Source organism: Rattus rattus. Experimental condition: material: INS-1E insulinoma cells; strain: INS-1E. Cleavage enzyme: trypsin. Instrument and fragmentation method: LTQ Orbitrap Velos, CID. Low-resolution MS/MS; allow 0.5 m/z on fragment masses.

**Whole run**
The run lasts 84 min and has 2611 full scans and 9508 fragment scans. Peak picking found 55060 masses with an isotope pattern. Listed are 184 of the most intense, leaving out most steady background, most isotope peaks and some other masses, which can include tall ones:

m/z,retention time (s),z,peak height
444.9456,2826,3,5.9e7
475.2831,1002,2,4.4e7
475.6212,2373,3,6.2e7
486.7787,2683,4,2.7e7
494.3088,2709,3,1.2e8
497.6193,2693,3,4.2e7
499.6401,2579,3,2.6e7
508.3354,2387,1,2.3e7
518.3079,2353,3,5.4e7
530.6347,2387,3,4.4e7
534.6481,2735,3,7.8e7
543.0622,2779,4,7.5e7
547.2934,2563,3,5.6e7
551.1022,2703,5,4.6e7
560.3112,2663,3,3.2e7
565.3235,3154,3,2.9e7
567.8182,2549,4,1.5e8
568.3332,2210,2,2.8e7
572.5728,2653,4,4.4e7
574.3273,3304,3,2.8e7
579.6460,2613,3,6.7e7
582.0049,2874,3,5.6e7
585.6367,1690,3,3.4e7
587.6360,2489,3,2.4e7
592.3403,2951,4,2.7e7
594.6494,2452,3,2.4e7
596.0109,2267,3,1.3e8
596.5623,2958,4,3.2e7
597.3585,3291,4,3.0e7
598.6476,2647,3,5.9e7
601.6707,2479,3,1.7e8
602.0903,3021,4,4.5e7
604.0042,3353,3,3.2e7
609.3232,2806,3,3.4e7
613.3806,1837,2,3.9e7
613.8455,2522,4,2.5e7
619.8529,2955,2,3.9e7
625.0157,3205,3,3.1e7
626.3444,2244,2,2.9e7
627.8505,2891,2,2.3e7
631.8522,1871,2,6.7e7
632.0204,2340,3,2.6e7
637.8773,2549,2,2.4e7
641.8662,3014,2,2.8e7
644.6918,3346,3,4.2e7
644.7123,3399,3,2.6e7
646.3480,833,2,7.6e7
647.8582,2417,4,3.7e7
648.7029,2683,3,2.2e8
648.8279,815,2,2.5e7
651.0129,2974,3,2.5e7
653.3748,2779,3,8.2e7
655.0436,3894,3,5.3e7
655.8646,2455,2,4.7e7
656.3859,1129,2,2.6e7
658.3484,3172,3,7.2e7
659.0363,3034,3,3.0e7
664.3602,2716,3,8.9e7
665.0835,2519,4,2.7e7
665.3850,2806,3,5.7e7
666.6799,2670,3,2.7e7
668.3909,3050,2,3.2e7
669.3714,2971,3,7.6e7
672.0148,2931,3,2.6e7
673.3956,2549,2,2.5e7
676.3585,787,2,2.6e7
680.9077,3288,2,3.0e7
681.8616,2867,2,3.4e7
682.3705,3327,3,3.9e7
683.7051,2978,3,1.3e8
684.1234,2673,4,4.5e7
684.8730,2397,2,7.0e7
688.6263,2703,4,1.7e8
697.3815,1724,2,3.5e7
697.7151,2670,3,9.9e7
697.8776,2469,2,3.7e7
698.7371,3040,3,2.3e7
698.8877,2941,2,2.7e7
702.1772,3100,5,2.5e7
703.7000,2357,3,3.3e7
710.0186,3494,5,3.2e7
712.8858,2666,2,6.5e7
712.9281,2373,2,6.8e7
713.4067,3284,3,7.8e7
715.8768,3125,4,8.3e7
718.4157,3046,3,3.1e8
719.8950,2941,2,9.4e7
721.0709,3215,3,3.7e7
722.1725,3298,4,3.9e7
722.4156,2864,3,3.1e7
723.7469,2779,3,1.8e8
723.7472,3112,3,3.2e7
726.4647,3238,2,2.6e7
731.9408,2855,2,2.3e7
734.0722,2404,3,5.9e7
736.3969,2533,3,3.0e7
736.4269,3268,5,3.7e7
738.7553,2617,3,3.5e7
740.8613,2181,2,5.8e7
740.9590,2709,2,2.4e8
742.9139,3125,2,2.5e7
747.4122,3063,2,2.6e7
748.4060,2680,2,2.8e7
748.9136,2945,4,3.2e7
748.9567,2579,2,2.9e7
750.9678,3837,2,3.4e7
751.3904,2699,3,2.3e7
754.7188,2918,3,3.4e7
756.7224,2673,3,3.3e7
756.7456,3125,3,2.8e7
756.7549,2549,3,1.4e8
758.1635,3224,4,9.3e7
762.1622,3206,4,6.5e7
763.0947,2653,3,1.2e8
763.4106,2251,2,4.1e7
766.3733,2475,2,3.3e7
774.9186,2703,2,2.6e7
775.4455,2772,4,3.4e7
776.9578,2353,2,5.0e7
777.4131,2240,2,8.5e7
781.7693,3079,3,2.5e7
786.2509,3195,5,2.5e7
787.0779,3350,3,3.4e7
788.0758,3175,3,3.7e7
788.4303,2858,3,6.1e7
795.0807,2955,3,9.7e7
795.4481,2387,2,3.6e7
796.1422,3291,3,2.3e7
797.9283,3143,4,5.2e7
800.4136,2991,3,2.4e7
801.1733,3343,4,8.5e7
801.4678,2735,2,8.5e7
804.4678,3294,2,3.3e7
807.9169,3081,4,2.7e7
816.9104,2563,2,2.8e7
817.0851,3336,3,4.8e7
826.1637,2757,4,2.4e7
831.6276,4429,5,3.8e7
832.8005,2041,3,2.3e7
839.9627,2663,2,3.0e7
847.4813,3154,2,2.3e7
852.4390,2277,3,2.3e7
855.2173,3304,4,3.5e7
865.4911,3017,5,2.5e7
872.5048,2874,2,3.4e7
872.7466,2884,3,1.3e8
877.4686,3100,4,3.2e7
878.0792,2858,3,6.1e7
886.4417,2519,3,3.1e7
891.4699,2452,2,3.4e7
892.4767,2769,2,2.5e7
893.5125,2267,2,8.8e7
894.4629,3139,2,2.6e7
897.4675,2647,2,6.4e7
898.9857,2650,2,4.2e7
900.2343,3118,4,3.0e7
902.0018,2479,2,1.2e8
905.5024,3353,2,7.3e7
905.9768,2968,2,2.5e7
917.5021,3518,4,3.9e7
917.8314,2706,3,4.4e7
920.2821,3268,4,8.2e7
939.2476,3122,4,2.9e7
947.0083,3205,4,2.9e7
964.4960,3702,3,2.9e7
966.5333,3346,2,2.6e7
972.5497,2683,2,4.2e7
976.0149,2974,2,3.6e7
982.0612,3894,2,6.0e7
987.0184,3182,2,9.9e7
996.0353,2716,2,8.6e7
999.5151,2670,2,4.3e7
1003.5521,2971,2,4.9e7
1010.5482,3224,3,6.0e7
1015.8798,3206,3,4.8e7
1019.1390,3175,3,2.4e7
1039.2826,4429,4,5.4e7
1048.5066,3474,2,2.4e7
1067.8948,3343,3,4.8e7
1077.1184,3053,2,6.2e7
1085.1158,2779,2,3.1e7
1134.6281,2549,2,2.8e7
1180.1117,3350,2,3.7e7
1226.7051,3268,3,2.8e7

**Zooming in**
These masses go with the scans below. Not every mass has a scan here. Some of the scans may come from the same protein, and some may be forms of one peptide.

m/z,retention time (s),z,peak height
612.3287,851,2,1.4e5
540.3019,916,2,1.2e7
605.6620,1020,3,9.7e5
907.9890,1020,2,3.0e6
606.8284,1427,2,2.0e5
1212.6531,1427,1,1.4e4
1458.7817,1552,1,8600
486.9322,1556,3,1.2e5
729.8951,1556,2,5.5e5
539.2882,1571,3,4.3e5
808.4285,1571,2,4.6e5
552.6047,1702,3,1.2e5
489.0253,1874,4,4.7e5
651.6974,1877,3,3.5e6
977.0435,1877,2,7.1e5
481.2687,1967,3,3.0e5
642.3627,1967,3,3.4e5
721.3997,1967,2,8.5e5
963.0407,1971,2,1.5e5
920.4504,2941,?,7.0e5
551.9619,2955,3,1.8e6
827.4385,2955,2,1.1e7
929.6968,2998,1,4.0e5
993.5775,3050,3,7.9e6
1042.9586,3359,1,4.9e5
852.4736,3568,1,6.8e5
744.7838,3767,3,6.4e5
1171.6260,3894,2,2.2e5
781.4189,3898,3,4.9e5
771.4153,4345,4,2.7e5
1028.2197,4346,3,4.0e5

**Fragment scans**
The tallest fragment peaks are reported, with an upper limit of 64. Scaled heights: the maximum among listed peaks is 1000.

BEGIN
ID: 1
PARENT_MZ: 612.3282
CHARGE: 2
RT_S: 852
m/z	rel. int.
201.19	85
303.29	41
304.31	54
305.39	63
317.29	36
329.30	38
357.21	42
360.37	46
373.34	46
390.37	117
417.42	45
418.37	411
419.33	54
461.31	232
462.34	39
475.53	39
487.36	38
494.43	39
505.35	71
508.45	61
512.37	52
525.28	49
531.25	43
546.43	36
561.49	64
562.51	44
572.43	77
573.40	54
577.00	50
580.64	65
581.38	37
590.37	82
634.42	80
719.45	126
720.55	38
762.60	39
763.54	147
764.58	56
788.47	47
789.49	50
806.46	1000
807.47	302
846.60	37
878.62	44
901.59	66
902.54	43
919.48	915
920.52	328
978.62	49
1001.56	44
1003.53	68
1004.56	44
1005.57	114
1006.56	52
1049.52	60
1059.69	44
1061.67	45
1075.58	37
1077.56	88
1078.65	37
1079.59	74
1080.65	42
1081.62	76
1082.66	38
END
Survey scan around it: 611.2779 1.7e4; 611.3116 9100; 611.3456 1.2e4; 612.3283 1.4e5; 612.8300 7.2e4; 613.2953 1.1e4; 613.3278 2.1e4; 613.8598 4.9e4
Possible identities:
1) [iTRAQ8plex]-ISEETNAR | confident
Protein: Structural maintenance of chromosomes protein 6 (Smc6, D4AB26, Rattus norvegicus)
Fragment ions: 806.46 y7, 418.37 b1, 807.47 y7 isotope, 461.31 y4, 763.54 b4, 719.45 y6, 390.37 a1, 590.37 y5, 634.42 b3, 572.43 y5-H2O, 505.35 b2, 1049.52 b7, 764.58 b4 isotope, 419.33 b1 isotope, 789.49 y7-NH3, 978.62 b6, 788.47 y7-H2O, 462.34 y4 isotope, 720.55 y6 isotope, 487.36 b2-H2O, 846.60 b5-H2O

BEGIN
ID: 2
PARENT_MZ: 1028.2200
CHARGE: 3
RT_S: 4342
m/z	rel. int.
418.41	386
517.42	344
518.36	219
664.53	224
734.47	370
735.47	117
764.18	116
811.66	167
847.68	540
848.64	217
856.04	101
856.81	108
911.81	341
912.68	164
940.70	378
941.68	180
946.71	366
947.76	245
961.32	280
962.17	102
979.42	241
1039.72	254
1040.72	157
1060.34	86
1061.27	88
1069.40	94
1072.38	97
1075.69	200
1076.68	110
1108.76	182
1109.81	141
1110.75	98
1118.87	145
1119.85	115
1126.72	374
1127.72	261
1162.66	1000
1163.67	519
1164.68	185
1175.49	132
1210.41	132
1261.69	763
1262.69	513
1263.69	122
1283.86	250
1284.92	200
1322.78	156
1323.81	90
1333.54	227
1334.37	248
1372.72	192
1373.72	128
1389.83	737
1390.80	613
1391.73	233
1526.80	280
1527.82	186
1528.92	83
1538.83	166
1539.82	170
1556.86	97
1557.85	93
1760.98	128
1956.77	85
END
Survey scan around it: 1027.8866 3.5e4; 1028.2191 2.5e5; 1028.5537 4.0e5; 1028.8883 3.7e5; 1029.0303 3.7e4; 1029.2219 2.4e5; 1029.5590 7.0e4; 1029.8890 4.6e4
Possible identities:
1) [iTRAQ8plex]-LVFFEVSPVSFHQVSEVLSEELTR | confident
Protein: Prolyl 3-hydroxylase OGFOD1 (Ogfod1, A0ABK0M6J4, Rattus norvegicus)
Fragment ions: 1162.66 y10, 1261.69 y11, 1389.83 y12, 1390.80 y12 isotope, 847.68 b12++ or y7, 1163.67 y10 isotope, 1262.69 y11 isotope, 418.41 b1, 940.70 b5, 1126.72 b7, 734.47 y6, 946.71 y8, 517.42 b2, 911.81 b13++, 961.32 b14++, 1526.80 y13, 1127.72 b7 isotope, 1039.72 b6, 1283.86 y22++, 947.76 y8 isotope, 979.42 y17++, 1333.54 y23++, 664.53 b3, 518.36 y4, 1075.69 y9, 1527.82 y13 isotope, 1108.76 b7-H2O, 941.68 b5 isotope, 811.66 b4, 1040.72 b6 isotope, 1322.78 b9, 1118.87 b17++, 1109.81 b7-H2O isotope, 1210.41 y21++ or b19-NH3++, 1175.49 b18++, 1760.98 y15, 735.47 y6 isotope, 764.18 y13++, 1076.68 y9 isotope, 1556.86 b11, 1072.38 y19++, 1069.40 b16++, 1557.85 b11 isotope, 1323.81 b9 isotope, 1060.34 b16-H2O++

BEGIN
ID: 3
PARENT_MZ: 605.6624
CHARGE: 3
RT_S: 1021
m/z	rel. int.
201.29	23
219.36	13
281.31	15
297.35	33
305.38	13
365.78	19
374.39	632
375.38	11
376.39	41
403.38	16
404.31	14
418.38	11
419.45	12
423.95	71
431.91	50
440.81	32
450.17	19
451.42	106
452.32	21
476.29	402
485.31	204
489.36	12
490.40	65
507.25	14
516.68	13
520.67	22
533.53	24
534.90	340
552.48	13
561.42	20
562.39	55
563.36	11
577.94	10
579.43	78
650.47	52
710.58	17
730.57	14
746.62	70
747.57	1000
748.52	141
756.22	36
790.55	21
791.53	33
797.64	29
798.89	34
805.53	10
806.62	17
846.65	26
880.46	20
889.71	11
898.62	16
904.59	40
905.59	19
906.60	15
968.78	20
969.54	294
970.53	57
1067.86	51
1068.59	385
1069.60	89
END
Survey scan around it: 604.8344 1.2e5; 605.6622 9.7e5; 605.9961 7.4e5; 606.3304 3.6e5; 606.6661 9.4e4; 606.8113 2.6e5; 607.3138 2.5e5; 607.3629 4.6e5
Possible identities:
1) [iTRAQ8plex]-M[Oxidation]EESTAVPAQK[iTRAQ8plex] | confident
Protein: Presequence protease, mitochondrial (Pitrm1, A0A0G2K6D5, Rattus norvegicus)
Fragment ions: 747.57 y4, 374.39 y4++, 476.29 b6-H2O++, 1068.59 b7, 534.90 b7++, 969.54 b6, 485.31 b6++, 748.52 y4 isotope, 451.42 y1, 1069.60 b7 isotope, 579.43 y2, 423.95 y5++, 970.53 b6 isotope, 562.39 y2-NH3, 650.47 y3, 440.81 b5-H2O++, 846.65 y5, 452.32 b1, 561.42 y2-H2O

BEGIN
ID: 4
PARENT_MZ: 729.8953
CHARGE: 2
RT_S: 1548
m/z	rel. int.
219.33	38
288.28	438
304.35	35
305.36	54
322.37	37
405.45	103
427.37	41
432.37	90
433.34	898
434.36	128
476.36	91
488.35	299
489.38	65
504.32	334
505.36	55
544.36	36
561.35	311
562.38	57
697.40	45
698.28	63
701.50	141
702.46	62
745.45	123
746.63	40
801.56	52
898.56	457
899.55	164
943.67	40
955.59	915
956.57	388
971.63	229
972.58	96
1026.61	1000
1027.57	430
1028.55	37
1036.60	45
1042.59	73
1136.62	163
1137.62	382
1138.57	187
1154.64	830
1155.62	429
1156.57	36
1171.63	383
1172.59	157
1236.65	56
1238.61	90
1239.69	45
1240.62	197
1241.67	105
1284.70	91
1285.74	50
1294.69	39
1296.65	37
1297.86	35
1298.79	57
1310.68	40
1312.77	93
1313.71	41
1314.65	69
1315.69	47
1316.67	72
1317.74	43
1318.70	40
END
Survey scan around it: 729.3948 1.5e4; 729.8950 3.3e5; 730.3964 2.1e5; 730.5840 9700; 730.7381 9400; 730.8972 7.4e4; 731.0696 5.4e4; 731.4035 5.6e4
Possible identities:
1) [iTRAQ8plex]-QAGPSPEAELR | confident
Protein: Ribosome biogenesis regulatory protein homolog (Rrs1, A1A5P2, Rattus norvegicus)
Fragment ions: 1026.61 y10, 955.59 y9, 433.34 b1, 1154.64 b9-NH3, 898.56 y8, 288.28 y2, 1027.57 y10 isotope, 1155.62 b9-NH3 isotope, 956.57 y9 isotope, 1171.63 b9, 504.32 b2, 561.35 b3, 488.35 y4, 971.63 b7, 899.55 y8 isotope, 1172.59 b9 isotope, 434.36 b1 isotope, 745.45 b5, 405.45 a1, 972.58 b7 isotope, 476.36 a2, 1284.70 b10, 1042.59 b8, 489.38 y4 isotope, 562.38 b3 isotope, 505.36 b2 isotope, 801.56 y7, 1285.74 b10 isotope, 697.40 y6-NH3, 746.63 b5 isotope, 943.67 a7, 544.36 b3-NH3

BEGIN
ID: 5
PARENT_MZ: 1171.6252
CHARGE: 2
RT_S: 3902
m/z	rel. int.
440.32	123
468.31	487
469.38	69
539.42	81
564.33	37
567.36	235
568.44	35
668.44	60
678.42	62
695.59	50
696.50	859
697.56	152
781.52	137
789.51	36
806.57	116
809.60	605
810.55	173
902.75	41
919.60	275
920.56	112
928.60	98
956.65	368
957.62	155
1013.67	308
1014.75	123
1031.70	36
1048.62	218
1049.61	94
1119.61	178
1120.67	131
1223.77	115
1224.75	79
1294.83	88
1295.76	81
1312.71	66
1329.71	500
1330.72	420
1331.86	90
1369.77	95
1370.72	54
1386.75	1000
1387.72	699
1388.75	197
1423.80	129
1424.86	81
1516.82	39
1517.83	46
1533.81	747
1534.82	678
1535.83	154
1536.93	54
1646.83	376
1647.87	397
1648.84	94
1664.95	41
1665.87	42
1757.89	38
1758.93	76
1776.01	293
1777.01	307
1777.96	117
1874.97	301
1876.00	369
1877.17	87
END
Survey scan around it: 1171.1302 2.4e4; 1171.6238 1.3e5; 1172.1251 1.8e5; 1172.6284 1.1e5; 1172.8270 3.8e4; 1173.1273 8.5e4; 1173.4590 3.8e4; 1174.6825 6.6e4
Possible identities:
1) [iTRAQ8plex]-YVEIFGPLAELQNQNFR | confident
Protein: Sterile alpha motif domain containing 9 (Samd9, A0A0G2JVW6, Rattus norvegicus)
Fragment ions: 1386.75 y12, 696.50 b3, 1533.81 y13, 1387.72 y12 isotope, 1534.82 y13 isotope, 809.60 b4, 1329.71 y11, 468.31 b1, 1330.72 y11 isotope, 1647.87 y14 isotope, 1646.83 y14, 1876.00 y16 isotope, 956.65 b5, 1013.67 b6, 1777.01 y15 isotope, 1874.97 y16, 1776.01 y15, 919.60 y7, 567.36 b2, 1048.62 y8, 1119.61 y9, 810.55 b4 isotope, 957.62 b5 isotope, 697.56 b3 isotope, 781.52 a4, 1120.67 y9 isotope, 1423.80 b10, 1014.75 b6 isotope, 440.32 a1, 806.57 y6, 1223.77 b8, 920.56 y7 isotope, 928.60 a5, 1369.77 y12-NH3, 1049.61 y8 isotope, 1294.83 b9, 539.42 a2, 1424.86 b10 isotope, 1295.76 b9 isotope, 1224.75 b8 isotope, 1758.93 y15-NH3, 469.38 b1 isotope, 1312.71 y11-NH3, 668.44 a3, 1370.72 y12-NH3 isotope, 1536.93 b11, 1665.87 b12 isotope, 1664.95 b12, 1516.82 y13-NH3, 1757.89 y15-H2O, 564.33 y4, 789.51 y6-NH3, 568.44 b2 isotope

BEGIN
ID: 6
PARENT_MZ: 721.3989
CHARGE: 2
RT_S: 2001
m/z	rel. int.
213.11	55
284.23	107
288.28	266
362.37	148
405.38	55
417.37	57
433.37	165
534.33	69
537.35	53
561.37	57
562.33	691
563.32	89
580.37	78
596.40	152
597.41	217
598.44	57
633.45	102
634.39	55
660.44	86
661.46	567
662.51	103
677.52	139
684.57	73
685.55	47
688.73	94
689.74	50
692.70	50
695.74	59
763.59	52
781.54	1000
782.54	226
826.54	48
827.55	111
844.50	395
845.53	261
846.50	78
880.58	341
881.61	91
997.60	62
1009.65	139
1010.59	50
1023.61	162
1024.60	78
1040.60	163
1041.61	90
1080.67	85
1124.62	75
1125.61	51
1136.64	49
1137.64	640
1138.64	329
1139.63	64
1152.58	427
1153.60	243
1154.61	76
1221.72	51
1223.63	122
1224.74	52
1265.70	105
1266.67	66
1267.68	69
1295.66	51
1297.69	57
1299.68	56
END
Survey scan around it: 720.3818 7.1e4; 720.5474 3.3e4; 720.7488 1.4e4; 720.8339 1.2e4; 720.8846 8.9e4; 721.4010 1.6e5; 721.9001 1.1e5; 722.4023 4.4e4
Possible identities:
1) [iTRAQ8plex]-GAEVPSPPVER | confident
Protein: Zinc phosphodiesterase ELAC protein 2 (Elac2, A0A8I6AHK2, Rattus norvegicus)
Fragment ions: 781.54 y7, 562.33 b3, 661.46 b4, 880.58 y8, 782.54 y7 isotope, 597.41 y5, 433.37 b2, 362.37 b1, 1009.65 y9, 827.55 b6-H2O, 662.51 b4 isotope, 633.45 a4, 881.61 y8 isotope, 563.32 b3 isotope, 1080.67 y10, 580.37 y5-NH3, 684.57 y6, 534.33 a3, 1267.68 b10, 598.44 y5 isotope, 405.38 a2, 763.59 y7-H2O, 1010.59 y9 isotope

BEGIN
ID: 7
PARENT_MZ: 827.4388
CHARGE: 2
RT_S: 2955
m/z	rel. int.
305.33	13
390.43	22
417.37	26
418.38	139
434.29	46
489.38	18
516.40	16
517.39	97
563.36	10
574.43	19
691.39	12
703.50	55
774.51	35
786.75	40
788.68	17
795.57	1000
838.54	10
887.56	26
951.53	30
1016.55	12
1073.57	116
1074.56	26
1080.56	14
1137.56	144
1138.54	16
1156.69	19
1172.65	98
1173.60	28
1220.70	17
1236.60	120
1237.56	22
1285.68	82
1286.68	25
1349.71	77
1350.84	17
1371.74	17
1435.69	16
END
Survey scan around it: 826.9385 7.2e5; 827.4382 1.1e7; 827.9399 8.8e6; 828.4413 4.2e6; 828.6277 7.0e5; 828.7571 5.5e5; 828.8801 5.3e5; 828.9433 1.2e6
Possible identities:
1) [iTRAQ8plex]-LVGEIM[Oxidation]QETGTR | confident
Protein: Vigilin (Hdlbp, Q9Z1A6, Rattus norvegicus)
Fragment ions: 1137.56 y10, 418.38 b1, 1236.60 y11, 1073.57 b7-H2O, 517.39 b2, 703.50 b4, 434.29 y4, 951.53 y8, 417.37 y4-NH3, 1237.56 y11 isotope, 390.43 a1, 574.43 b3, 489.38 a2, 1220.70 b8, 1138.54 y10 isotope, 563.36 y5

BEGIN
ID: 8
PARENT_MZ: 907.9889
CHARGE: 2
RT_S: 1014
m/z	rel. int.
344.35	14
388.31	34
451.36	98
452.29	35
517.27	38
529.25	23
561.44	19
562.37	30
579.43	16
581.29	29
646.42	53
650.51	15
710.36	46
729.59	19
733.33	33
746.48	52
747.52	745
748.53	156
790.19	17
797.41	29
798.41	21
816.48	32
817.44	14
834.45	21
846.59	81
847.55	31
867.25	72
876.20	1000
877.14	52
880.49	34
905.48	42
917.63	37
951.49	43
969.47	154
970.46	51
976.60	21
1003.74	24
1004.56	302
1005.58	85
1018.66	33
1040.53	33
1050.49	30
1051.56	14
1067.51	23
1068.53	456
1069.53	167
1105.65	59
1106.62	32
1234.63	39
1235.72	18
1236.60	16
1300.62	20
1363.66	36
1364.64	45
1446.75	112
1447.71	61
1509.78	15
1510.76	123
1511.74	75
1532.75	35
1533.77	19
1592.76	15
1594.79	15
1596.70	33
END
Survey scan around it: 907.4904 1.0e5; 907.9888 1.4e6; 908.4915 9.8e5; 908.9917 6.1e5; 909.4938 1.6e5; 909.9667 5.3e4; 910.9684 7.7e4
Same neutral mass as scan 3, in a different charge state and at about the same time. The peaks in common include that scan's b1, b6, b7, y1, y2, y3, y4 and y5.
Possible identities:
1) [iTRAQ8plex]-M[Oxidation]EESTAVPAQK[iTRAQ8plex] | confident
Protein: Presequence protease, mitochondrial (Pitrm1, A0A0G2K6D5, Rattus norvegicus)
Fragment ions: 747.52 y4, 1068.53 b7, 1069.53 b7 isotope, 748.53 y4 isotope, 969.47 b6, 451.36 y1, 846.59 y5, 1105.65 y8, 970.46 b6 isotope, 710.36 b3, 1364.64 b10, 951.49 b6-H2O, 1234.63 y9, 917.63 y6, 1363.66 y10, 452.29 b1, 880.49 b5-H2O, 1018.66 y7, 1040.53 a7, 1106.62 y8 isotope, 847.55 y5 isotope, 1050.49 b7-H2O, 562.37 y2-NH3, 581.29 b2, 797.41 b4, 1235.72 y9 isotope, 1236.60 b9, 579.43 y2, 650.51 y3

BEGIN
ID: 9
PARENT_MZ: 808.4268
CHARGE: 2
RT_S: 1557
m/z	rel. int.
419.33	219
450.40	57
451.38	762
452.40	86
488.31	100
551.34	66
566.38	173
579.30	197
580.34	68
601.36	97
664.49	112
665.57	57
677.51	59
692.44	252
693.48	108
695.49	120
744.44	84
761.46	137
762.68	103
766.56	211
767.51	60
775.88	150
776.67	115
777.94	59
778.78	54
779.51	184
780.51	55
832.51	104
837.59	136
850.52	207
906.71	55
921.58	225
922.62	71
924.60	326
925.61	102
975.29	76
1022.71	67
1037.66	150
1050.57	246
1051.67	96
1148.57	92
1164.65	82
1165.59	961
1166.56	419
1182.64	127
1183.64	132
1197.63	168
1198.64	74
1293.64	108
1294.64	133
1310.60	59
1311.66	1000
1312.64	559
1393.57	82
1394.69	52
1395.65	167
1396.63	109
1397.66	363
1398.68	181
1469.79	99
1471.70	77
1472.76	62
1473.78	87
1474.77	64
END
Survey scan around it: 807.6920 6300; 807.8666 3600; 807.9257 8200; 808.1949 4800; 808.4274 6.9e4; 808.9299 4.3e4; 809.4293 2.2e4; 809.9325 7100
Possible identities:
1) [iTRAQ8plex]-NC[Carbamidomethyl]LSAAEDK[iTRAQ8plex] | confident
Protein: Core histone macro-H2A (Macroh2a2, B1WC28, Rattus norvegicus)
Fragment ions: 1165.59 b8, 451.38 y1, 1166.56 b8 isotope, 924.60 y6, 692.44 b3, 1050.57 b7, 921.58 b6, 419.33 b1, 766.56 y4, 850.52 b5, 579.30 b2, 779.51 b4, 566.38 y2, 1197.63 y8, 1037.66 y7, 761.46 b4-H2O, 837.59 y5, 695.49 y3, 664.49 a3, 693.48 b3 isotope, 832.51 b5-H2O, 925.61 y6 isotope, 1051.67 b7 isotope, 1148.57 b8-NH3, 452.40 y1 isotope, 1198.64 y8 isotope, 922.62 b6 isotope, 580.34 b2 isotope, 551.34 a2, 767.51 y4 isotope, 677.51 y3-H2O, 780.51 b4 isotope

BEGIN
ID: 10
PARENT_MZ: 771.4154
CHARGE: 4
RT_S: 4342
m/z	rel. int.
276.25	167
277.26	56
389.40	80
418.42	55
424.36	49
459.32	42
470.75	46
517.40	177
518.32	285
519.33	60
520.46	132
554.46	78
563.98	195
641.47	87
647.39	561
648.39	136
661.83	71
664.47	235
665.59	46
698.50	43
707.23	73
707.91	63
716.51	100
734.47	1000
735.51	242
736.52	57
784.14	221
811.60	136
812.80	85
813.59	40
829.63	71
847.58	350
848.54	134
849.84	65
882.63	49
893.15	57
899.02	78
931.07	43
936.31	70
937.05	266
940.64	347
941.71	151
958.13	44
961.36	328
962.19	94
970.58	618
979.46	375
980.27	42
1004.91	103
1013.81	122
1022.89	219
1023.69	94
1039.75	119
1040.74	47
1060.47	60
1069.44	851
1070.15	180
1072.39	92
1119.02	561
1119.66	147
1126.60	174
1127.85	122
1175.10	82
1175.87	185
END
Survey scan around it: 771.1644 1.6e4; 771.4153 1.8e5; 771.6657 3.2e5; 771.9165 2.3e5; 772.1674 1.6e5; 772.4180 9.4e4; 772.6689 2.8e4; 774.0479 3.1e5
The same neutral mass as scan 2, at another charge and at about the same time. Shared peaks include that scan's b14++, b16++, b17++, b18++, y4, y6, y17++ and y19++.
Possible identities:
1) [iTRAQ8plex]-LVFFEVSPVSFHQVSEVLSEELTR | confident
Protein: Prolyl 3-hydroxylase OGFOD1 (Ogfod1, A0ABK0M6J4, Rattus norvegicus)
Fragment ions: 734.47 y6, 1069.44 b16++, 647.39 y5, 1119.02 b17++, 979.46 y17++, 847.58 y7 or b12++, 940.64 b5, 961.36 b14++, 518.32 y4, 735.51 y6 isotope, 664.47 b3, 1022.89 y18++, 563.98 b7++, 517.40 b2, 1126.60 b7, 276.25 y2, 941.71 b5 isotope, 811.60 b4, 648.39 y5 isotope, 520.46 b6++, 1013.81 y18-H2O++, 1039.75 b6, 1004.91 b15++, 716.51 y6-H2O, 1072.39 y19++, 1175.10 b18++, 389.40 y3, 519.33 y4 isotope, 418.42 b1, 424.36 y7++, 1040.74 b6 isotope, 665.59 b3 isotope

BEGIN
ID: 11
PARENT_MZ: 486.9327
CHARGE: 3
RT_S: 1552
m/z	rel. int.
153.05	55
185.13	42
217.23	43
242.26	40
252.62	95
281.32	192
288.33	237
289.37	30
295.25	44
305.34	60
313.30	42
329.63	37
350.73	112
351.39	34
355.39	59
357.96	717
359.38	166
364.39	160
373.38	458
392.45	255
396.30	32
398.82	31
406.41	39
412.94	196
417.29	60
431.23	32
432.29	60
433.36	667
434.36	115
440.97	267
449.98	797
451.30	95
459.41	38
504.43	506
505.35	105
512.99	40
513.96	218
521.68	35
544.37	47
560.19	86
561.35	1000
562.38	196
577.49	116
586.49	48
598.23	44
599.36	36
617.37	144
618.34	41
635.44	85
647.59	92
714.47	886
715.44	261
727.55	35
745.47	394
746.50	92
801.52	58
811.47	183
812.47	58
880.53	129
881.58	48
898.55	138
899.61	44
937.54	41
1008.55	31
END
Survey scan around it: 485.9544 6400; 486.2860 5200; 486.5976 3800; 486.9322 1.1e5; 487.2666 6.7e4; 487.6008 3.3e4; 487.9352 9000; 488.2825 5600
The same neutral mass as scan 4, in a different charge state and at about the same time. The peaks in common include scan 4's b1, b2, b3, b5, y2, y7 and y8.
Possible identities:
1) [iTRAQ8plex]-QAGPSPEAELR | confident
Protein: Ribosome biogenesis regulatory protein homolog (Rrs1, A1A5P2, Rattus norvegicus)
Fragment ions: 561.35 b3, 714.47 y6, 449.98 y8++, 357.96 y6++, 433.36 b1, 504.43 b2, 373.38 b5++, 745.47 b5, 440.97 y8-H2O++, 715.44 y6 isotope, 392.45 y7-H2O++, 288.33 y2, 513.96 y10++, 412.94 b6-H2O++, 562.38 b3 isotope, 281.32 b3++, 364.39 b5-H2O++, 617.37 y5, 898.55 y8, 880.53 y8-H2O, 577.49 b9-H2O++, 434.36 b1 isotope, 505.35 b2 isotope, 746.50 b5 isotope, 417.29 y3, 801.52 y7, 881.58 y8-H2O isotope, 586.49 b9++, 544.37 b3-NH3, 899.61 y8 isotope, 618.34 y5 isotope, 937.54 y9-H2O, 512.99 b8-H2O++, 727.55 b5-H2O, 1008.55 y10-H2O

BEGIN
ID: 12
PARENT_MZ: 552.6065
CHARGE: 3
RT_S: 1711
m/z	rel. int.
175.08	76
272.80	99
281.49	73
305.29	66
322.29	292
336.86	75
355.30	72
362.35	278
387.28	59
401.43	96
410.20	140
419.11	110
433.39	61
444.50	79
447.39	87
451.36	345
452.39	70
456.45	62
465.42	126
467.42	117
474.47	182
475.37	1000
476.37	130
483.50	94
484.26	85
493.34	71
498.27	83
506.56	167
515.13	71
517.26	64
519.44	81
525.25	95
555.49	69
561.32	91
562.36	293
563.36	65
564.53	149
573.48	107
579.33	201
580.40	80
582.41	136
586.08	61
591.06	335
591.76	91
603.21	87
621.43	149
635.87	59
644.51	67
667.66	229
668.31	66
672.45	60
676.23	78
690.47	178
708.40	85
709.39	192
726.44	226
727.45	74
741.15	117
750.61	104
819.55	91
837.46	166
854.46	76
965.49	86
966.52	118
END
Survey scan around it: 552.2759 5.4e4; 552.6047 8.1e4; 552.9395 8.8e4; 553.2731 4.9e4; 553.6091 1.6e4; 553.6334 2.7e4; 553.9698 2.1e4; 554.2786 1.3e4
Possible identities: unidentified

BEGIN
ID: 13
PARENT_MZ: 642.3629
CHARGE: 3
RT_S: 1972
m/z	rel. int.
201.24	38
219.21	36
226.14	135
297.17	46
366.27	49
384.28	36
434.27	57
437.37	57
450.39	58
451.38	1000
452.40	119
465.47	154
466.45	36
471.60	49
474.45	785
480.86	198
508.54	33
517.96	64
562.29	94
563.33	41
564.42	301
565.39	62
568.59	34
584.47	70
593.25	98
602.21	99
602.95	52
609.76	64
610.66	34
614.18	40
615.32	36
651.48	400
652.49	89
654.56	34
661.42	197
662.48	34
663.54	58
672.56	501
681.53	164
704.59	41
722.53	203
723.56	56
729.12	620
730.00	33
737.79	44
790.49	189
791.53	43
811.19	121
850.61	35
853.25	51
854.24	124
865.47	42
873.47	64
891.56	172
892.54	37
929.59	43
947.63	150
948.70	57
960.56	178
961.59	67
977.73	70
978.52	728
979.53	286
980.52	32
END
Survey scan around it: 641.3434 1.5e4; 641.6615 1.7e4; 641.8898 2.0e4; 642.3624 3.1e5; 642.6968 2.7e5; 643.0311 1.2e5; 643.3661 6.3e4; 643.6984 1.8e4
Possible identities:
1) [iTRAQ8plex]-EQVETSPQASLK[iTRAQ8plex] | confident
Protein: Histone-lysine N-methyltransferase NSD3 (Nsd3, D3ZK47, Rattus norvegicus)
Fragment ions: 451.38 y1, 474.45 y6++, 978.52 b6, 729.12 b11-H2O++, 672.56 b10-H2O++, 651.48 y3, 564.42 y2, 979.53 b6 isotope, 722.53 y4, 480.86 b6-H2O++, 661.42 b3, 790.49 b4, 960.56 b6-H2O, 891.56 b5, 681.53 b10++, 465.47 y6-H2O++, 947.63 y6, 226.14 y1++, 452.40 y1 isotope, 602.21 b8++, 562.29 b2, 652.49 y3 isotope, 961.59 b6-H2O isotope, 517.96 y7++, 873.47 b5-H2O, 565.39 y2 isotope, 948.70 y6 isotope, 434.27 b1, 723.56 y4 isotope, 791.53 b4 isotope, 929.59 y6-H2O, 704.59 y4-H2O, 563.33 b2 isotope, 892.54 b5 isotope, 850.61 y5, 662.48 b3 isotope, 568.59 y8++

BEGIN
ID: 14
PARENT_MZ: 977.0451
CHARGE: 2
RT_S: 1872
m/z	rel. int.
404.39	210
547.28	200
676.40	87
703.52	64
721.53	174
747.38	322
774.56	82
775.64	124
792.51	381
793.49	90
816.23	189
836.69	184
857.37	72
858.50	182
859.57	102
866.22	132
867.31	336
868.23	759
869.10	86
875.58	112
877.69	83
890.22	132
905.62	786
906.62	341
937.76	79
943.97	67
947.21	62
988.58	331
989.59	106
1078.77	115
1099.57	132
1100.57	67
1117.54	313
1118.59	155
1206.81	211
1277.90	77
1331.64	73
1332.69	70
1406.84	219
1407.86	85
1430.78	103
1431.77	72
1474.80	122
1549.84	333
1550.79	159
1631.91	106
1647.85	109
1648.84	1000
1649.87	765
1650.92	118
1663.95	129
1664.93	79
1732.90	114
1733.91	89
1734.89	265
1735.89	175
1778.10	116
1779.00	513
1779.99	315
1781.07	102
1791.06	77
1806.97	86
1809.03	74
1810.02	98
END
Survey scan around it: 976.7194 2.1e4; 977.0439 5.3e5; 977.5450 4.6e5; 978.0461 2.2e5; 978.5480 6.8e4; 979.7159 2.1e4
Possible identities:
1) [iTRAQ8plex]-VK[iTRAQ8plex]ELQAEQEDR | confident
Protein: Vigilin (Hdlbp, Q9Z1A6, Rattus norvegicus)
Fragment ions: 1779.00 b10, 1549.84 y10, 988.58 y8, 747.38 y6, 1779.99 b10 isotope, 1117.54 y9, 1406.84 b7, 1206.81 b5, 404.39 b1, 547.28 y4, 836.69 b2, 1550.79 y10 isotope, 1118.59 y9 isotope, 890.22 b10++, 1099.57 y9-H2O, 1663.95 b9, 775.64 y10++, 1078.77 b4, 875.58 y7, 989.59 y8 isotope, 676.40 y5, 1407.86 b7 isotope, 1664.93 b9 isotope, 937.76 a3, 1277.90 b6, 857.37 y7-H2O

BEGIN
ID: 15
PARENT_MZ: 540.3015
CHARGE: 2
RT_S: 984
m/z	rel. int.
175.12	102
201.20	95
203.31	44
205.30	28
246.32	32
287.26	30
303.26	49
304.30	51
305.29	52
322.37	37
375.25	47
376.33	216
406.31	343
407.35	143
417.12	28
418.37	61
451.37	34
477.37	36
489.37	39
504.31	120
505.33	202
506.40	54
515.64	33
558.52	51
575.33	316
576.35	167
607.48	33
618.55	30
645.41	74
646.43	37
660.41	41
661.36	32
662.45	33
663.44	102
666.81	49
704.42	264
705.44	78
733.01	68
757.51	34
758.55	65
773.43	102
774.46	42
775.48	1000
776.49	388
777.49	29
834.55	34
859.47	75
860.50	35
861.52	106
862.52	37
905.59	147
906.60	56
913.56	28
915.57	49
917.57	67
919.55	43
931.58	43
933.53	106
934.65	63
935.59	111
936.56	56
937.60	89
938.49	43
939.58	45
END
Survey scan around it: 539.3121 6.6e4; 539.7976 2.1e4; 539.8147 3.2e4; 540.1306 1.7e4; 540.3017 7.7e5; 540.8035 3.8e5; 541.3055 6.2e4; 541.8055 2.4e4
Possible identities: none found

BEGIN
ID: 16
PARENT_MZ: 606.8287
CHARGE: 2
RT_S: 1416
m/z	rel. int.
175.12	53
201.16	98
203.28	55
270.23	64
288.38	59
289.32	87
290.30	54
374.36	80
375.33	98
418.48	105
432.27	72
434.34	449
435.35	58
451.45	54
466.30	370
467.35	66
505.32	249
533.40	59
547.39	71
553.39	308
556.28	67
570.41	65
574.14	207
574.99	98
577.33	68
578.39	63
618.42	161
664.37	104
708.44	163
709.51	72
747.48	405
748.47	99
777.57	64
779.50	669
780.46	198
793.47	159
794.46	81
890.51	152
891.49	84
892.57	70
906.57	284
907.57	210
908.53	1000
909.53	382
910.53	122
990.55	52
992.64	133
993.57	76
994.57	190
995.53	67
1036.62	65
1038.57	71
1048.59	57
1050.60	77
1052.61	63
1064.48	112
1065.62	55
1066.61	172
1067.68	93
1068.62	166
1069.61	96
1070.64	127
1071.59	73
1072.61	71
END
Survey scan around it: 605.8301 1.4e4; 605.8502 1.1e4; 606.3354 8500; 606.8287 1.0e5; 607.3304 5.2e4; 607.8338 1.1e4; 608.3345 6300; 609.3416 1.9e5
Possible identities:
1) [iTRAQ8plex]-EALEYQR | confident
Protein: SWI/SNF related, matrix associated, actin dependent regulator of chromatin, subfamily c, member 2 (Smarcc2, D4A510, Rattus norvegicus)
Fragment ions: 779.50 y6, 434.34 b1, 747.48 b4, 466.30 y3, 505.32 b2, 780.46 y6 isotope, 708.44 y5, 618.42 b3, 748.47 b4 isotope, 289.32 y4-H2O++, 709.51 y5 isotope, 1038.57 b6, 577.33 y4-H2O, 467.35 y3 isotope, 435.35 b1 isotope, 175.12 y1

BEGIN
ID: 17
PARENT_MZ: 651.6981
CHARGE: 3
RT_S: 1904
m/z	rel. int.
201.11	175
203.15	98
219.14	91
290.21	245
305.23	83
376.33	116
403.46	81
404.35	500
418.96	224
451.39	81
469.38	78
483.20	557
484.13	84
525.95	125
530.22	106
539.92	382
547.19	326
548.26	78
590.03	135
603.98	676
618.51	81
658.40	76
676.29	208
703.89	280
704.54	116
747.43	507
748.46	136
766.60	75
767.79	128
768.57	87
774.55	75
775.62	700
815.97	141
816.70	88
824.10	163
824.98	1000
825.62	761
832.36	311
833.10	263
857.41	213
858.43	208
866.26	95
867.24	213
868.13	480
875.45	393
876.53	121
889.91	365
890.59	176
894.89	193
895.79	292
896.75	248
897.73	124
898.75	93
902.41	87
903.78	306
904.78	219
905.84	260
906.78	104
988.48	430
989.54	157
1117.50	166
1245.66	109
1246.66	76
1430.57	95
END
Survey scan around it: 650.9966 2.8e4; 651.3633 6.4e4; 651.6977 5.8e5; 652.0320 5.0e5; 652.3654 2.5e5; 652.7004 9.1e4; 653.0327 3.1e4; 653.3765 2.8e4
Same neutral mass as scan 14, in a different charge state. The peaks in common include scan 14's b10++, y4, y5, y6, y7, y8, y9 and y10++.
Possible identities:
1) [iTRAQ8plex]-VK[iTRAQ8plex]ELQAEQEDR | confident
Protein: Vigilin (Hdlbp, Q9Z1A6, Rattus norvegicus)
Fragment ions: 775.62 y10++, 603.98 b5++, 483.20 b3++, 747.43 y6, 404.35 b1, 988.48 y8, 875.45 y7, 539.92 b4++, 889.91 b10++, 547.19 y4, 832.36 b9++, 703.89 b7++, 290.21 y2, 418.96 b2++, 857.41 y7-H2O, 676.29 y5, 1117.50 y9, 989.54 y8 isotope, 748.46 y6 isotope, 876.53 y7 isotope, 376.33 a1, 548.26 y4 isotope, 658.40 y5-H2O, 766.60 y10-H2O++

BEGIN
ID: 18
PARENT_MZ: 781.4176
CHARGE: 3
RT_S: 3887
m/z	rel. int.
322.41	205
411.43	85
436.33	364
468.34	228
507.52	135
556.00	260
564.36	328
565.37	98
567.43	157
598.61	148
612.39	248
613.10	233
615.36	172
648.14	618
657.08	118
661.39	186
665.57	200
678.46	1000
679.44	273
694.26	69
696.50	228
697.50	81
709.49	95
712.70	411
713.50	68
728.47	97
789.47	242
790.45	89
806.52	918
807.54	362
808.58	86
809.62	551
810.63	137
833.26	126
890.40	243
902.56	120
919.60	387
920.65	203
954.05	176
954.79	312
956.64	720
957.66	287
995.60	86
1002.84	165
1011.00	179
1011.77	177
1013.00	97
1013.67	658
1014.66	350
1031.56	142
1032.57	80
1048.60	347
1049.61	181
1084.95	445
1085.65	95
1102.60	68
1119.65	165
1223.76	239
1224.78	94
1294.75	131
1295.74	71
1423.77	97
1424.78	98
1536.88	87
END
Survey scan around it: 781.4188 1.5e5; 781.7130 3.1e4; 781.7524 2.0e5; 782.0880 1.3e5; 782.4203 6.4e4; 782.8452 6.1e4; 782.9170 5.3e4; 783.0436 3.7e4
The same neutral mass as scan 5, at another charge and at about the same time. Shared peaks include scan 5's b9, b10, b11, y4, y6, y7, y8 and y9.
Possible identities:
1) [iTRAQ8plex]-YVEIFGPLAELQNQNFR | confident
Protein: Sterile alpha motif domain containing 9 (Samd9, A0A0G2JVW6, Rattus norvegicus)
Fragment ions: 678.46 y5, 806.52 y6, 956.64 b5, 1013.67 b6, 648.14 b9++, 809.62 b4, 1084.95 b16++, 712.70 b10++, 919.60 y7, 436.33 y3, 807.54 y6 isotope, 1014.66 b6 isotope, 1048.60 y8, 564.36 y4, 957.66 b5 isotope, 679.44 y5 isotope, 612.39 b8++, 890.40 b13++, 789.47 y6-NH3, 1223.76 b8, 696.50 b3, 468.34 b1, 322.41 y2, 920.65 y7 isotope, 665.57 y11++, 661.39 y5-NH3, 1049.61 y8 isotope, 1011.00 b15++, 954.05 b14++, 1119.65 y9, 567.43 b2, 1031.56 y8-NH3, 810.63 b4 isotope, 507.52 b6++, 1294.75 b9, 833.26 b12++, 902.56 y7-NH3, 1424.78 b10 isotope, 565.37 y4 isotope, 1423.77 b10, 1224.78 b8 isotope, 790.45 y6-NH3 isotope, 1536.88 b11, 995.60 b6-H2O, 697.50 b3 isotope, 1032.57 y8-NH3 isotope, 1295.74 b9 isotope, 694.26 y12++, 1102.60 y9-NH3

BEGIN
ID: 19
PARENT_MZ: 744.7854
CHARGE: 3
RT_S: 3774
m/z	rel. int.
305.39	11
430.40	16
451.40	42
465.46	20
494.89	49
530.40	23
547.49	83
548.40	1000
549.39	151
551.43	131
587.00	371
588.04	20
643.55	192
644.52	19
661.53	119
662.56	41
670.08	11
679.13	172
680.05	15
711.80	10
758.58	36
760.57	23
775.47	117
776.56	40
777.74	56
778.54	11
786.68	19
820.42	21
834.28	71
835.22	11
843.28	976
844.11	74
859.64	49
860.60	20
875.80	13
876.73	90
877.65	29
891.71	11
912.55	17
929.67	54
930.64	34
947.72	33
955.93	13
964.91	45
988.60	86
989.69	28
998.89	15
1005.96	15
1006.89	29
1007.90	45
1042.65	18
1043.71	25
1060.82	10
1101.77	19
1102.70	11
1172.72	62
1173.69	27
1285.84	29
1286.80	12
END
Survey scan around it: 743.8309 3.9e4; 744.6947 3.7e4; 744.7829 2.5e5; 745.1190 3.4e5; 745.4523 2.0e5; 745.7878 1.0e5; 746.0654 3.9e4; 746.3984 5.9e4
Possible identities:
1) [iTRAQ8plex]-EVNLVELALATNIPK[iTRAQ8plex] | confident
Protein: TAF6-like RNA polymerase II p300/CBP-associated factor-associated factor 65 kDa subunit 6L (Taf6l, A0A9K3Y8B8, Rattus norvegicus)
Fragment ions: 548.40 y2, 843.28 b13++, 587.00 b8++, 643.55 b9++ or y3-H2O, 679.13 b10++, 549.39 y2 isotope, 551.43 b7++, 661.53 y3, 775.47 y4, 876.73 y5, 988.60 b6, 1172.72 b8, 929.67 y6-H2O, 451.40 y1, 662.56 y3 isotope, 776.56 y4 isotope, 758.58 y4-NH3, 947.72 y6, 1285.84 b9, 877.65 y5 isotope, 989.69 b6 isotope, 1173.69 b8 isotope, 1043.71 y7-NH3, 530.40 y2-H2O, 760.57 b4, 1286.80 b9 isotope

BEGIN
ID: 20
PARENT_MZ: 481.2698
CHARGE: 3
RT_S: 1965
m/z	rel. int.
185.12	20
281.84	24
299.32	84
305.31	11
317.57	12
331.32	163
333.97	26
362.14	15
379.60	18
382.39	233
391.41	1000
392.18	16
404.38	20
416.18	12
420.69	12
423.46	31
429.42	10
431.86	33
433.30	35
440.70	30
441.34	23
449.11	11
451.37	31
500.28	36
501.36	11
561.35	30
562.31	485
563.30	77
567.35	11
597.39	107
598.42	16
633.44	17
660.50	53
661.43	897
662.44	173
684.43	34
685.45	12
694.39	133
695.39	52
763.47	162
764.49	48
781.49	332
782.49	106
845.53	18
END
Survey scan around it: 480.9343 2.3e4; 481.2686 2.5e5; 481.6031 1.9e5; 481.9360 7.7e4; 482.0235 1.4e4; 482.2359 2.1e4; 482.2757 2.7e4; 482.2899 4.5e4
The same neutral mass as scan 6, in a different charge state. Recurring here: scan 6's b2, b3, b4, y5, y6 and y7.
Possible identities:
1) [iTRAQ8plex]-GAEVPSPPVER | confident
Protein: Zinc phosphodiesterase ELAC protein 2 (Elac2, A0A8I6AHK2, Rattus norvegicus)
Fragment ions: 391.41 y7++, 661.43 b4, 562.31 b3, 781.49 y7, 382.39 y7-H2O++, 662.44 b4 isotope, 331.32 b4++, 763.47 y7-H2O, 597.39 y5, 782.49 y7 isotope, 299.32 y5++, 563.30 b3 isotope, 764.49 y7-H2O isotope, 500.28 y4, 433.30 b2, 684.43 y6, 431.86 y8-H2O++, 423.46 b6++, 440.70 y8++, 845.53 b6, 598.42 y5 isotope, 685.45 y6 isotope, 501.36 y4 isotope

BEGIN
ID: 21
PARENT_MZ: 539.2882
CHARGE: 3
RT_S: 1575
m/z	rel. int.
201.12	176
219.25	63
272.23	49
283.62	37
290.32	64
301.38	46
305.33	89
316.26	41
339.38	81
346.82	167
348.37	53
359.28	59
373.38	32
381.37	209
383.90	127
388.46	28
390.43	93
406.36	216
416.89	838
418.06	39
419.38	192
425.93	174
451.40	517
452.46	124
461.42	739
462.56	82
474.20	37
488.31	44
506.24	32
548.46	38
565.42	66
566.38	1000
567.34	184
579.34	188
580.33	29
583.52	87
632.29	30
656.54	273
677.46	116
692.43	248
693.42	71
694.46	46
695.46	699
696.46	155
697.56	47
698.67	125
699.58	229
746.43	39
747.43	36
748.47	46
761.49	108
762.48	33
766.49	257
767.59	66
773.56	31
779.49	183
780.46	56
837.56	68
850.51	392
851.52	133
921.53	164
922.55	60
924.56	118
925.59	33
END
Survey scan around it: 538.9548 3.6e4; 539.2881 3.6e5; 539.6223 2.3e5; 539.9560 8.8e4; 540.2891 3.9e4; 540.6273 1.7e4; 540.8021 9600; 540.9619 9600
The same neutral mass as scan 9, at another charge and at about the same time. Recurring here: that scan's b5, b6, y1, y2, y3, y4, y5 and y6.
Possible identities:
1) [iTRAQ8plex]-NC[Carbamidomethyl]LSAAEDK[iTRAQ8plex] | confident
Protein: Core histone macro-H2A (Macroh2a2, B1WC28, Rattus norvegicus)
Fragment ions: 566.38 y2, 416.89 b5-H2O++, 461.42 b6++, 695.46 y3, 451.40 y1, 850.51 b5, 766.49 y4, 692.43 b3, 381.37 b4-H2O++, 419.38 b1 or y5++, 579.34 b2, 567.34 y2 isotope, 779.49 b4, 425.93 b5++, 921.53 b6, 696.46 y3 isotope, 851.52 b5 isotope, 383.90 y4++, 452.46 y1 isotope, 924.56 y6, 677.46 y3-H2O, 761.49 b4-H2O, 390.43 b4++, 583.52 b8++, 693.42 b3 isotope, 837.56 y5, 767.59 y4 isotope, 922.55 b6 isotope, 780.46 b4 isotope, 348.37 y3++, 748.47 y4-H2O, 548.46 y2-H2O, 925.59 y6 isotope, 580.33 b2 isotope

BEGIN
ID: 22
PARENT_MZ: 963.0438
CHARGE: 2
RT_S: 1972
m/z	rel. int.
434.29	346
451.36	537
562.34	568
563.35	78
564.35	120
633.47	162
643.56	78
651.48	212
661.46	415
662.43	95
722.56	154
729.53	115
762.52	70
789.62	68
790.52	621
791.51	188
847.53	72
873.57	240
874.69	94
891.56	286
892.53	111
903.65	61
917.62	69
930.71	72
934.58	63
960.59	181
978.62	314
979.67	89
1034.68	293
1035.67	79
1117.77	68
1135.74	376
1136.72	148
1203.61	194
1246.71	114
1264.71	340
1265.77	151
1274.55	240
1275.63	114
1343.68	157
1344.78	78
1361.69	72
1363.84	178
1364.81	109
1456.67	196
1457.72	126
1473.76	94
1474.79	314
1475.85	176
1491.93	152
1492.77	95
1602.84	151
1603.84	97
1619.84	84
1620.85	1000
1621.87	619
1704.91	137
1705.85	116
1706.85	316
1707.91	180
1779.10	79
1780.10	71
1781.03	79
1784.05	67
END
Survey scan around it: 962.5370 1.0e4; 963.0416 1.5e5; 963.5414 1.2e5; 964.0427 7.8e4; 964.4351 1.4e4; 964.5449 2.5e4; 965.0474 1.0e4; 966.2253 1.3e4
Same neutral mass as scan 13, at another charge and at about the same time. The peaks in common include that scan's b3, b4, b5, b6, y1, y2, y3 and y4.
Possible identities:
1) [iTRAQ8plex]-EQVETSPQASLK[iTRAQ8plex] | confident
Protein: Histone-lysine N-methyltransferase NSD3 (Nsd3, D3ZK47, Rattus norvegicus)
Fragment ions: 790.52 b4, 562.34 b2, 451.36 y1, 661.46 b3, 1135.74 y8, 434.29 b1, 1264.71 y9, 978.62 b6, 1474.79 b11, 1034.68 y7, 891.56 b5, 1274.55 b9, 873.57 b5-H2O, 651.48 y3, 1203.61 b8, 791.51 b4 isotope, 960.59 b6-H2O, 1363.84 y10, 1475.85 b11 isotope, 633.47 a3 or y3-H2O, 1343.68 b10-H2O, 722.56 y4, 1491.93 y11, 1265.77 y9 isotope, 1136.72 y8 isotope, 564.35 y2, 1275.63 b9 isotope, 1246.71 y9-H2O or a9, 892.53 b5 isotope, 1364.81 y10 isotope, 1492.77 y11 isotope, 662.43 b3 isotope, 874.69 b5-H2O isotope, 979.67 b6 isotope, 1035.67 y7 isotope, 643.56 b3-H2O, 563.35 b2 isotope, 930.71 y6-NH3, 1361.69 b10, 762.52 a4, 1117.77 y8-H2O

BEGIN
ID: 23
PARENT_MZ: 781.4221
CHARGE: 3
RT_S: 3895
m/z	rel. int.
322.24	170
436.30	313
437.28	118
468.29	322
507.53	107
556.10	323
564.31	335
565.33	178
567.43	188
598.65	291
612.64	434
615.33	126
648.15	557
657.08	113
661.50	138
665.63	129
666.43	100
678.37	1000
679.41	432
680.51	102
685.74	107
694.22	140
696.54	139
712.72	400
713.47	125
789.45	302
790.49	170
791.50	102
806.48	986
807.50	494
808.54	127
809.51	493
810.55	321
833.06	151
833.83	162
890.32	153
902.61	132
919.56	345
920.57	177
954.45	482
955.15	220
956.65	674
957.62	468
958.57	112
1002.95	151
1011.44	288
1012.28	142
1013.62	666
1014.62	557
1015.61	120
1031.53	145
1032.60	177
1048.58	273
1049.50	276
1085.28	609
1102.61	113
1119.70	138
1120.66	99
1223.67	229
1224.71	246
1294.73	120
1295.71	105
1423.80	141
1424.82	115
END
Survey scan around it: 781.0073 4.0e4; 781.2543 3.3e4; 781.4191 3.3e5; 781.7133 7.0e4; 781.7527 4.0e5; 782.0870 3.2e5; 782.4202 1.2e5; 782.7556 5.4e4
Same neutral mass as scan 5, at another charge and at about the same time. Shared peaks include scan 5's b8, b9, b10, y4, y6, y7, y8 and y9.
Possible identities:
1) [iTRAQ8plex]-YVEIFGPLAELQNQNFR | confident
Protein: Sterile alpha motif domain containing 9 (Samd9, A0A0G2JVW6, Rattus norvegicus)
Fragment ions: 678.37 y5, 806.48 y6, 956.65 b5, 1013.62 b6, 648.15 b9++, 807.50 y6 isotope, 809.51 b4, 954.45 b14++, 957.62 b5 isotope, 612.64 b8++, 679.41 y5 isotope, 712.72 b10++, 919.56 y7, 564.31 y4, 468.29 b1, 810.55 b4 isotope, 436.30 y3, 789.45 y6-NH3, 1048.58 y8, 1223.67 b8, 567.43 b2, 920.57 y7 isotope, 790.49 y6-NH3 isotope, 322.24 y2, 890.32 b13++, 833.06 b12++, 1031.53 y8-NH3, 1423.80 b10, 694.22 y12++, 696.54 b3, 1119.70 y9, 665.63 y11++, 1294.73 b9, 437.28 y3 isotope, 1424.82 b10 isotope, 1102.61 y9-NH3, 507.53 b6++, 1295.71 b9 isotope, 1120.66 y9 isotope

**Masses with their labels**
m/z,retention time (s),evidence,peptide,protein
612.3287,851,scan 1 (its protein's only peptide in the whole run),[iTRAQ8plex]-ISEETNAR,Smc6 (rests on one peptide)
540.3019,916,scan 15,unlabelled,-
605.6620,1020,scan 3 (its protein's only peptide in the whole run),[iTRAQ8plex]-M[Oxidation]EESTAVPAQK[iTRAQ8plex],Pitrm1 (rests on one peptide)
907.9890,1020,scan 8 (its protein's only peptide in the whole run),[iTRAQ8plex]-M[Oxidation]EESTAVPAQK[iTRAQ8plex],Pitrm1 (rests on one peptide)
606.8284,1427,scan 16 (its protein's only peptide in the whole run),[iTRAQ8plex]-EALEYQR,Smarcc2 (rests on one peptide)
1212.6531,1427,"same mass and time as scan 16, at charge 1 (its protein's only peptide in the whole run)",[iTRAQ8plex]-EALEYQR,Smarcc2 (rests on one peptide)
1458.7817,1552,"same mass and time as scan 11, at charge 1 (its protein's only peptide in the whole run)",[iTRAQ8plex]-QAGPSPEAELR,Rrs1 (rests on one peptide)
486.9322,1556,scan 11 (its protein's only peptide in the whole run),[iTRAQ8plex]-QAGPSPEAELR,Rrs1 (rests on one peptide)
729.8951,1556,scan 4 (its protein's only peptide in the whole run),[iTRAQ8plex]-QAGPSPEAELR,Rrs1 (rests on one peptide)
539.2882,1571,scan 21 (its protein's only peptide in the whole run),[iTRAQ8plex]-NC[Carbamidomethyl]LSAAEDK[iTRAQ8plex],Macroh2a2 (rests on one peptide)
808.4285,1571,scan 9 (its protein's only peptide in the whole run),[iTRAQ8plex]-NC[Carbamidomethyl]LSAAEDK[iTRAQ8plex],Macroh2a2 (rests on one peptide)
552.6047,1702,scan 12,unlabelled,-
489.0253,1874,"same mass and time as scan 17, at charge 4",[iTRAQ8plex]-VK[iTRAQ8plex]ELQAEQEDR,Hdlbp
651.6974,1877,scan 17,[iTRAQ8plex]-VK[iTRAQ8plex]ELQAEQEDR,Hdlbp
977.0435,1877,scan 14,[iTRAQ8plex]-VK[iTRAQ8plex]ELQAEQEDR,Hdlbp
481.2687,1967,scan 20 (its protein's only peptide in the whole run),[iTRAQ8plex]-GAEVPSPPVER,Elac2 (rests on one peptide)
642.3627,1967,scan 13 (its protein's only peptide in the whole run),[iTRAQ8plex]-EQVETSPQASLK[iTRAQ8plex],Nsd3 (rests on one peptide)
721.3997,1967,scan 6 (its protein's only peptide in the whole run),[iTRAQ8plex]-GAEVPSPPVER,Elac2 (rests on one peptide)
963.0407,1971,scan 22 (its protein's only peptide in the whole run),[iTRAQ8plex]-EQVETSPQASLK[iTRAQ8plex],Nsd3 (rests on one peptide)
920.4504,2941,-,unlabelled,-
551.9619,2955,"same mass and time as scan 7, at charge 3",[iTRAQ8plex]-LVGEIM[Oxidation]QETGTR,Hdlbp
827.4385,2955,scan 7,[iTRAQ8plex]-LVGEIM[Oxidation]QETGTR,Hdlbp
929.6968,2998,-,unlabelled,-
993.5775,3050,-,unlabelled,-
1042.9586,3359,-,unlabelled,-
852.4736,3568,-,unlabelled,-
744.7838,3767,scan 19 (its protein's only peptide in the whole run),[iTRAQ8plex]-EVNLVELALATNIPK[iTRAQ8plex],Taf6l (rests on one peptide)
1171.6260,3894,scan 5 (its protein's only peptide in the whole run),[iTRAQ8plex]-YVEIFGPLAELQNQNFR,Samd9 (rests on one peptide)
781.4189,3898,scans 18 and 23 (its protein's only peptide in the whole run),[iTRAQ8plex]-YVEIFGPLAELQNQNFR,Samd9 (rests on one peptide)
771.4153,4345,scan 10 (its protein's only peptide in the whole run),[iTRAQ8plex]-LVFFEVSPVSFHQVSEVLSEELTR,Ogfod1 (rests on one peptide)
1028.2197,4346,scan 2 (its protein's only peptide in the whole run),[iTRAQ8plex]-LVFFEVSPVSFHQVSEVLSEELTR,Ogfod1 (rests on one peptide)

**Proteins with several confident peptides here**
- Scans 7, 14 and 17: 2 peptides of Vigilin (Hdlbp, Q9Z1A6, Rattus norvegicus). These scans cover residues 244-255 and 1038-1048 of its 1268 residues.